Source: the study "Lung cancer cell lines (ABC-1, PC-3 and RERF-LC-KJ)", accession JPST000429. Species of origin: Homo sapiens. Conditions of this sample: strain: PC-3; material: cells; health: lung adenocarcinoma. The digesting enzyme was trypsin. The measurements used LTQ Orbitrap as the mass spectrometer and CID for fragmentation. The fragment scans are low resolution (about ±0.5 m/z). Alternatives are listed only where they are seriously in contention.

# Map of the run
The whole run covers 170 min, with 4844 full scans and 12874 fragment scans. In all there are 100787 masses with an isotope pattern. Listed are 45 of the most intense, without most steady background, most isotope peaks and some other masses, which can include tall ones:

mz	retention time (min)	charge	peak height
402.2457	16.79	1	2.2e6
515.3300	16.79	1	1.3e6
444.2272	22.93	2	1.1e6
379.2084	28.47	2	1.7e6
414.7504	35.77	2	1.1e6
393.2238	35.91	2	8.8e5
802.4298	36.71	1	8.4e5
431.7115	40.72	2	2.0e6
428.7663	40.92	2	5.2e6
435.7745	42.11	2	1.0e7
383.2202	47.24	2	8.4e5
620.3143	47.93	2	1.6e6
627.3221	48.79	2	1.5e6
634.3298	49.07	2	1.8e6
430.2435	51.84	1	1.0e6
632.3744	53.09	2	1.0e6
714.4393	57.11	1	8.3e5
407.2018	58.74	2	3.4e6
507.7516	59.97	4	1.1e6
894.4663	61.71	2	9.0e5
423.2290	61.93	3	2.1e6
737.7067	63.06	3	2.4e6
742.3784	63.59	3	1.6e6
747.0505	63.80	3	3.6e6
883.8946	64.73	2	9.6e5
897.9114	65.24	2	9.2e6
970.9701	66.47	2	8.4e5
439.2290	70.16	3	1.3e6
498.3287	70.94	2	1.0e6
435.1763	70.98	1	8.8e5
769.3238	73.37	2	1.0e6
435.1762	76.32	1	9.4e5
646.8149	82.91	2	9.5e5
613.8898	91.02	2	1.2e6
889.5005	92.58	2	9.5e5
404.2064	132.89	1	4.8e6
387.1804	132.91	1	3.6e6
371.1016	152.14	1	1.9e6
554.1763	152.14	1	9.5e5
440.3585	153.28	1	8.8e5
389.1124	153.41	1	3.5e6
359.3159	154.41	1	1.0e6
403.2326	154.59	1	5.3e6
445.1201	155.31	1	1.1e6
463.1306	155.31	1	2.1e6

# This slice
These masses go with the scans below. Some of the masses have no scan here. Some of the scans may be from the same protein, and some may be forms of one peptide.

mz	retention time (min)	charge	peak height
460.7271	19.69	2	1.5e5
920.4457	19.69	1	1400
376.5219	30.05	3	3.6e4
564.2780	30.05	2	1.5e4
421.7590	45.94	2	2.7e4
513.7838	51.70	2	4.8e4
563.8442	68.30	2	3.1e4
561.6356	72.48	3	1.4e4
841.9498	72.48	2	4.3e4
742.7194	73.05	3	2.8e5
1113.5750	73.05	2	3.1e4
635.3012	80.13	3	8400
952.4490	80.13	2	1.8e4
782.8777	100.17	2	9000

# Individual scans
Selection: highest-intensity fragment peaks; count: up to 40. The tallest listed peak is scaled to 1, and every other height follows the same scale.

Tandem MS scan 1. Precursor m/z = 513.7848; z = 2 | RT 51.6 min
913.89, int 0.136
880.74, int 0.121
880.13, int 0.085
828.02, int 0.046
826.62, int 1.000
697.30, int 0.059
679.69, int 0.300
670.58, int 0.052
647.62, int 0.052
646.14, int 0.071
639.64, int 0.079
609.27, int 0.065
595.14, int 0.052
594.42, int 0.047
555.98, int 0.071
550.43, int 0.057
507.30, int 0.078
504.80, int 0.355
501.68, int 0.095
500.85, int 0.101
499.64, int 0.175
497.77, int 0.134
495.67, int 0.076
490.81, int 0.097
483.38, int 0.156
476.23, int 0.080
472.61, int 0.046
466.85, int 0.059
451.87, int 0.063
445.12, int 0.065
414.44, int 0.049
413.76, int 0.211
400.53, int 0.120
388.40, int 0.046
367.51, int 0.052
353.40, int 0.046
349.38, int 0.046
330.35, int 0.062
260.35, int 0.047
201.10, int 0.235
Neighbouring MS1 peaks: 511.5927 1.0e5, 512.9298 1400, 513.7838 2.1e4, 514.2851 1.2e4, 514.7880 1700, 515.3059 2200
Explained peaks: 260.35 y2, 388.40 y3, 679.69 y5, 826.62 y6, 913.89 y7, 201.10 b2, 639.64 b5, 880.74 b7, 499.64 y4-NH3, 330.35 b3-H2O, 504.80 p-H2O(2+)
Putative peptide: ISFYQQIK, 0.90
Source protein: Nesprin-2 (SYNE2, Q8WXH0)

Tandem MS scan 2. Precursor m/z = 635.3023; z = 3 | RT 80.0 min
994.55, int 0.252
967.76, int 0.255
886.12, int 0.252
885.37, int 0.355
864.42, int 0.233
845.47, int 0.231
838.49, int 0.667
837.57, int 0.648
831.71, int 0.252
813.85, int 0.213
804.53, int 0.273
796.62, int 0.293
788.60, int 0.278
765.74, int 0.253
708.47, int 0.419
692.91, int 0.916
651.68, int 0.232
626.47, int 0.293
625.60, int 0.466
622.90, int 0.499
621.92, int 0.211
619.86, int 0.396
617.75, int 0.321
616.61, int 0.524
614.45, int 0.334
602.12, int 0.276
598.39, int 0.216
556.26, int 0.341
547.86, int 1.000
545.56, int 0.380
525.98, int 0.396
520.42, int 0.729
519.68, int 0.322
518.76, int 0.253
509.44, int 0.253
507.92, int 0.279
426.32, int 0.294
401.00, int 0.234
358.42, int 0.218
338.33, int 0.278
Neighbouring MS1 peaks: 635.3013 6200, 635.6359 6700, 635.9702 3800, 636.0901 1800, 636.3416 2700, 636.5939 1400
Explained peaks: 651.68 y5, 765.74 y6, 864.42 y7, 796.62 b6, 520.42 y4 or b4, 692.91 b11(2+) or y11(2+)
Putative peptide: IYDQLYDEVNMMTIR, 0.90
Source protein: Nesprin-2 (SYNE2, Q8WXH0)

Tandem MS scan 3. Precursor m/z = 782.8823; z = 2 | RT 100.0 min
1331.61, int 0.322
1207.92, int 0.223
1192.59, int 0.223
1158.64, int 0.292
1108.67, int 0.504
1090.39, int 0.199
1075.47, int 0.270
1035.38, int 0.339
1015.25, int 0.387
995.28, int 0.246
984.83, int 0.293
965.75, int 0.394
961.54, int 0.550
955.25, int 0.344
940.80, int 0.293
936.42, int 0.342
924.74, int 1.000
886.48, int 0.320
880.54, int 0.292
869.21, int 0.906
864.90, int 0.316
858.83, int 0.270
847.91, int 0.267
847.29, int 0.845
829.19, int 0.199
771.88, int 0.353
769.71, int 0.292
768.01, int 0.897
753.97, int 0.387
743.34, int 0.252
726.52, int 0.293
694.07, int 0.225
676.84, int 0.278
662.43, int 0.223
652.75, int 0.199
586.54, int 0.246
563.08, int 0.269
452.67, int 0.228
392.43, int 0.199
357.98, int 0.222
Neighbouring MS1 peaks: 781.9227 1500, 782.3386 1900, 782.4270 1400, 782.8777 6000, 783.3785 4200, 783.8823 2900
Explained peaks: 662.43 y5, 880.54 y7, 1108.67 y9, 1207.92 y10, 726.52 y12(2+)
Putative peptide: LEDVLDSMWGMLR, 0.95
Source protein: Nesprin-2 (SYNE2, Q8WXH0)

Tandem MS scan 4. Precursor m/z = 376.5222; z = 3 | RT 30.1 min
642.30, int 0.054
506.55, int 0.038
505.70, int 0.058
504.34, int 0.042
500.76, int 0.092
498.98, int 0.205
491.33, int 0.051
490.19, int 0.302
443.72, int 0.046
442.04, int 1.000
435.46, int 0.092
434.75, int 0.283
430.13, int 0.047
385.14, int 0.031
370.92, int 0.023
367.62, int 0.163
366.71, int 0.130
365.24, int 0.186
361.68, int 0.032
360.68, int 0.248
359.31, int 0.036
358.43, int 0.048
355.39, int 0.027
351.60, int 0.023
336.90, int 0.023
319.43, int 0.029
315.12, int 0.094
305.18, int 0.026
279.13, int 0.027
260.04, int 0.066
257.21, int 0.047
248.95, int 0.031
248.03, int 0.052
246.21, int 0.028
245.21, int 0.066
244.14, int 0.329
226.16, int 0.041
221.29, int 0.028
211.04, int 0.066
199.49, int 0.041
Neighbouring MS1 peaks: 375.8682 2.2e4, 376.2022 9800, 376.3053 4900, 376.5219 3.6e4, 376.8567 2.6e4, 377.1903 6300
Explained peaks: 248.03 y2, 442.04 y7(2+), 498.98 y8(2+), 490.19 b4, 367.62 b6-H2O(2+)
Putative peptide: MINMFDKTK, 0.90
Source protein: Peflin (PEF1, Q9UBV8)

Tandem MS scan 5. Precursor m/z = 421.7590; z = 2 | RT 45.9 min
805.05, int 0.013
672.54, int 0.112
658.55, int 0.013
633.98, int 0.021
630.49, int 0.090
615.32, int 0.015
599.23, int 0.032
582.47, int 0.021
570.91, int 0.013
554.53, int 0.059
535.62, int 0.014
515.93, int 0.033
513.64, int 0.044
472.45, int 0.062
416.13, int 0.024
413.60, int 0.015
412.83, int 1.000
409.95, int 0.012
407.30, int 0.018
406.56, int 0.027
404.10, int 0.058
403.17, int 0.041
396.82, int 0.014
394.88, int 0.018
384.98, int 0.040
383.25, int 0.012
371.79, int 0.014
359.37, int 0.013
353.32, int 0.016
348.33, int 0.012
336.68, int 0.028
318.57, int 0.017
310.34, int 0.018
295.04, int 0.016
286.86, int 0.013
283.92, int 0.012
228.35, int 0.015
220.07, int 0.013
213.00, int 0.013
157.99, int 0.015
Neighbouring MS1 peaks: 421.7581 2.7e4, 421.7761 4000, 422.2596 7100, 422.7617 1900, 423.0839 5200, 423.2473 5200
Explained peaks: no ion series assigned
Putative peptide: unidentified

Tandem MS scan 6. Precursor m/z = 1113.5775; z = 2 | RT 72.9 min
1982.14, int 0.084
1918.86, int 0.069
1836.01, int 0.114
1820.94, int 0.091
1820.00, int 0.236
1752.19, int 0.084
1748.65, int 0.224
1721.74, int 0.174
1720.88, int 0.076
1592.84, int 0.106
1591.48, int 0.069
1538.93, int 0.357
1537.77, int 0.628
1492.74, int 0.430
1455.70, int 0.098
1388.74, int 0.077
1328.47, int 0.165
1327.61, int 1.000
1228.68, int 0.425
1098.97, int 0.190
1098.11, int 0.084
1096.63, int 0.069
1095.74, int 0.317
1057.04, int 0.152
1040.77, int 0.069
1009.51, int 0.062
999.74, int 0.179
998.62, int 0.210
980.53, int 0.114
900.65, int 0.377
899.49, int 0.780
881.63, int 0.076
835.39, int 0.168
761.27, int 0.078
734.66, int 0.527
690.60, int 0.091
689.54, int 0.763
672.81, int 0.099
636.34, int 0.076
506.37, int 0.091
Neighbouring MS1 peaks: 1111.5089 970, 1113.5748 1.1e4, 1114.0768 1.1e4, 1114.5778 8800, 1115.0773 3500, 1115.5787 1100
Explained peaks: 689.54 y6, 899.49 y8, 1228.68 y11, 1492.74 y13, 1720.88 y15, 1820.00 y16, 1918.86 y17, 506.37 b5, 734.66 b7, 835.39 b8, 1327.61 b12, 1537.77 b14, 1748.65 b16, 1836.01 b17, 1040.77 b19(2+), 881.63 y8-H2O, 980.53 b9-H2O, 998.62 y9 or b9, 690.60 y6 M+1, 900.65 y8 M+1, 1328.47 b12 M+1, 1538.93 b14 M+1, 1820.94 y16 M+1
Putative peptide: GLHVVEVTYDDVPIPNSPFK, 0.99
Source protein: Filamin-B (FLNB, O75369)

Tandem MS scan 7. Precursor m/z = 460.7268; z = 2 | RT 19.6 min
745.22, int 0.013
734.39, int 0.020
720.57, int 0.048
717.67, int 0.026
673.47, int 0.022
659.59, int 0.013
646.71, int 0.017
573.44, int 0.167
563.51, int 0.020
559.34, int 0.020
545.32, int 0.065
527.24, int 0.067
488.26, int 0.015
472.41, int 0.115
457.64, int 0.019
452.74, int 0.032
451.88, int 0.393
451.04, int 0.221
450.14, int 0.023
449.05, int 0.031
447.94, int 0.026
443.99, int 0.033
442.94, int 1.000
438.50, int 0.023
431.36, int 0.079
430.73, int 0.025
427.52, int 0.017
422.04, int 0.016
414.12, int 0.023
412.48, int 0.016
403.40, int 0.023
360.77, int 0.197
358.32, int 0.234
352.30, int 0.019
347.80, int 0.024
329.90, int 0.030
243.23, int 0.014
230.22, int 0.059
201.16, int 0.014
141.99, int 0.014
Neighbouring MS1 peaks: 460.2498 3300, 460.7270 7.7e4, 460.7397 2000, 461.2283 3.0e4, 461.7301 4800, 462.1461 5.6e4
Explained peaks: 230.22 y2, 358.32 y3, 472.41 y4, 573.44 y5, 720.57 y6, 360.77 y6(2+), 431.36 b4-H2O, 545.32 b5-H2O, 673.47 b6-H2O, 451.88 p-H2O(2+)
Putative peptide: EAFTNKPN, 0.99
Source protein: Filamin-B (FLNB, O75369)

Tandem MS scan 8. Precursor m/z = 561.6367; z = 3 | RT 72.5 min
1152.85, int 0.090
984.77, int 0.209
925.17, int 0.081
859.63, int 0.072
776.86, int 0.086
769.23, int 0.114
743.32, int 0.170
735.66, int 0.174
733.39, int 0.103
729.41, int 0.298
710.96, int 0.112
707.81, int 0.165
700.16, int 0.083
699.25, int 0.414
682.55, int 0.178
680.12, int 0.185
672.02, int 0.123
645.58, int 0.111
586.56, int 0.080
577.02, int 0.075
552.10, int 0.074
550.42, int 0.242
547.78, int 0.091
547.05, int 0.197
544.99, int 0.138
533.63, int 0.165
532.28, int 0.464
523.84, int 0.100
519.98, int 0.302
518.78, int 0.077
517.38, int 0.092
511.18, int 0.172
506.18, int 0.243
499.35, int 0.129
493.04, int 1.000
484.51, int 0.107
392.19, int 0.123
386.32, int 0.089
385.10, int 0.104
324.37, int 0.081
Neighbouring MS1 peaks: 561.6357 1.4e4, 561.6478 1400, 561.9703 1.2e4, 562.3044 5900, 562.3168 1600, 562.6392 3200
Explained peaks: 532.28 y4, 645.58 y5, 984.77 y8, 493.04 y8(2+), 499.35 b5, 586.56 b6, 699.25 b7, 519.98 b10(2+), 769.23 b14(2+), 385.10 b4 or y3-H2O, 700.16 b7 M+1
Putative peptide: VDVANSLPELLEQQK, 0.99
Source protein: Nesprin-2 (SYNE2, Q8WXH0)

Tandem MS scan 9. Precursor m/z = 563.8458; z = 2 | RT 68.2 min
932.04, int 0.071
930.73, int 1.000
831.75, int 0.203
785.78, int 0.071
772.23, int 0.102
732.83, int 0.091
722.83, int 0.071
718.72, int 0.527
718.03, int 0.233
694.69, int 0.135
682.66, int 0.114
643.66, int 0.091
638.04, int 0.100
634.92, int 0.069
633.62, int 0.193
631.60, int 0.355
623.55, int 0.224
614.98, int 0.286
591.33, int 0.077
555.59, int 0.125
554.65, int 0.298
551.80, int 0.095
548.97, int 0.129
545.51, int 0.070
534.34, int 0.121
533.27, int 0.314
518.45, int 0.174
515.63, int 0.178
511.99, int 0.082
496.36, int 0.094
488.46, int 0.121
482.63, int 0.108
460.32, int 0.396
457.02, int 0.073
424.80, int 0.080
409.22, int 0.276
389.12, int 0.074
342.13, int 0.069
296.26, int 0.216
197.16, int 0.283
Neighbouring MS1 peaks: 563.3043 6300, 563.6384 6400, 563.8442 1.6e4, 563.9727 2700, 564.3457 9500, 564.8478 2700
Explained peaks: 518.45 y4, 631.60 y5, 718.72 y6, 831.75 y7, 930.73 y8, 515.63 y9(2+), 197.16 b2, 296.26 b3, 409.22 b4, 496.36 b5, 457.02 y8-H2O(2+), 591.33 b6-H2O
Putative peptide: PVVLSLETLR, 0.99
Source protein: Nesprin-2 (SYNE2, Q8WXH0)

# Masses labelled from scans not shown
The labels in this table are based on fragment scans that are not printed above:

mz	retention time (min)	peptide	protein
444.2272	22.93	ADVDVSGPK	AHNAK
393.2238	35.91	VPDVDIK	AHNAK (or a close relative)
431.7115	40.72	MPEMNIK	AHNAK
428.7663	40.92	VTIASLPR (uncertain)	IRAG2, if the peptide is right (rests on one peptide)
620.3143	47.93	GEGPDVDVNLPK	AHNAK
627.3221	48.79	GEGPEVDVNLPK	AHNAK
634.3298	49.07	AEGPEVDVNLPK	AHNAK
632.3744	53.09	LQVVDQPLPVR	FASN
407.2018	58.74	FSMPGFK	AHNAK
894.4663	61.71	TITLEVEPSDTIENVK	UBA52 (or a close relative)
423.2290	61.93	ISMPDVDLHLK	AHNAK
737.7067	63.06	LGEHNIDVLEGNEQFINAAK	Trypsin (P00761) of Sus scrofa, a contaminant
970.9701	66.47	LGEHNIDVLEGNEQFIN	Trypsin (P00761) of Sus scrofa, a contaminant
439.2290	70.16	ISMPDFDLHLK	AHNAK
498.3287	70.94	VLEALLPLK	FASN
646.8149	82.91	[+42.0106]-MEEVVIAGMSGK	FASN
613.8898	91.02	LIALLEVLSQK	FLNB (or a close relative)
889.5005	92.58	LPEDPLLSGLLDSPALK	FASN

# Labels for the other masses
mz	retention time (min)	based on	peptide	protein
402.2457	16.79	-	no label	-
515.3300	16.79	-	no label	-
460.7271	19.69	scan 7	EAFTNKPN	FLNB
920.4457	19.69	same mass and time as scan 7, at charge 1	EAFTNKPN	FLNB
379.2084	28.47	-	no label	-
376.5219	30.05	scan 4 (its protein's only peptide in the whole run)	MINMFDKTK	PEF1 (rests on one peptide)
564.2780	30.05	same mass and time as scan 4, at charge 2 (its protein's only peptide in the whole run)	MINMFDKTK	PEF1 (rests on one peptide)
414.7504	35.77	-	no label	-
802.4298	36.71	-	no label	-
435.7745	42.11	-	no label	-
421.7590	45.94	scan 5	no label	-
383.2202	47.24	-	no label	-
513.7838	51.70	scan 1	ISFYQQIK	SYNE2
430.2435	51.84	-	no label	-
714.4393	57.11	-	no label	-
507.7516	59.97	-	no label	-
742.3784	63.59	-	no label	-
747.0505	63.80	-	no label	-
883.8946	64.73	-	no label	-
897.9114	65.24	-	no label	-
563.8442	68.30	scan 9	PVVLSLETLR	SYNE2
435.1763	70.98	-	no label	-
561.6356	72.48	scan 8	VDVANSLPELLEQQK	SYNE2
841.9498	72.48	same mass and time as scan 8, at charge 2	VDVANSLPELLEQQK	SYNE2
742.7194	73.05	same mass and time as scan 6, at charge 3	GLHVVEVTYDDVPIPNSPFK	FLNB
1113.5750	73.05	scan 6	GLHVVEVTYDDVPIPNSPFK	FLNB
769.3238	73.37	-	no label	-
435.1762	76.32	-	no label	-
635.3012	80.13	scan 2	IYDQLYDEVNMMTIR	SYNE2
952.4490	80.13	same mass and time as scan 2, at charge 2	IYDQLYDEVNMMTIR	SYNE2
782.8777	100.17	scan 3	LEDVLDSMWGMLR	SYNE2
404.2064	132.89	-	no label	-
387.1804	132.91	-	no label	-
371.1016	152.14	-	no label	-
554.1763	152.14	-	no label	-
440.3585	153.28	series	likely an ethoxylated polymer, one of a series with steps of C2H4O	-
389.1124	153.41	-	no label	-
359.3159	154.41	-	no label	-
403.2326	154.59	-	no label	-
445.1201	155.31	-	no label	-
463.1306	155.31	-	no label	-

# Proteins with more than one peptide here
- Scans 1, 2, 3, 8 and 9: 5 peptides of Nesprin-2 (SYNE2, Q8WXH0). These scans cover residues 4712-4724, 4878-4885, 5281-5295, 5305-5314 and 5618-5632 of its 6885 residues.
- Scans 6 and 7: 2 peptides of Filamin-B (FLNB, O75369). These scans cover residues 1300-1319 and 1340-1347 of its 2602 residues.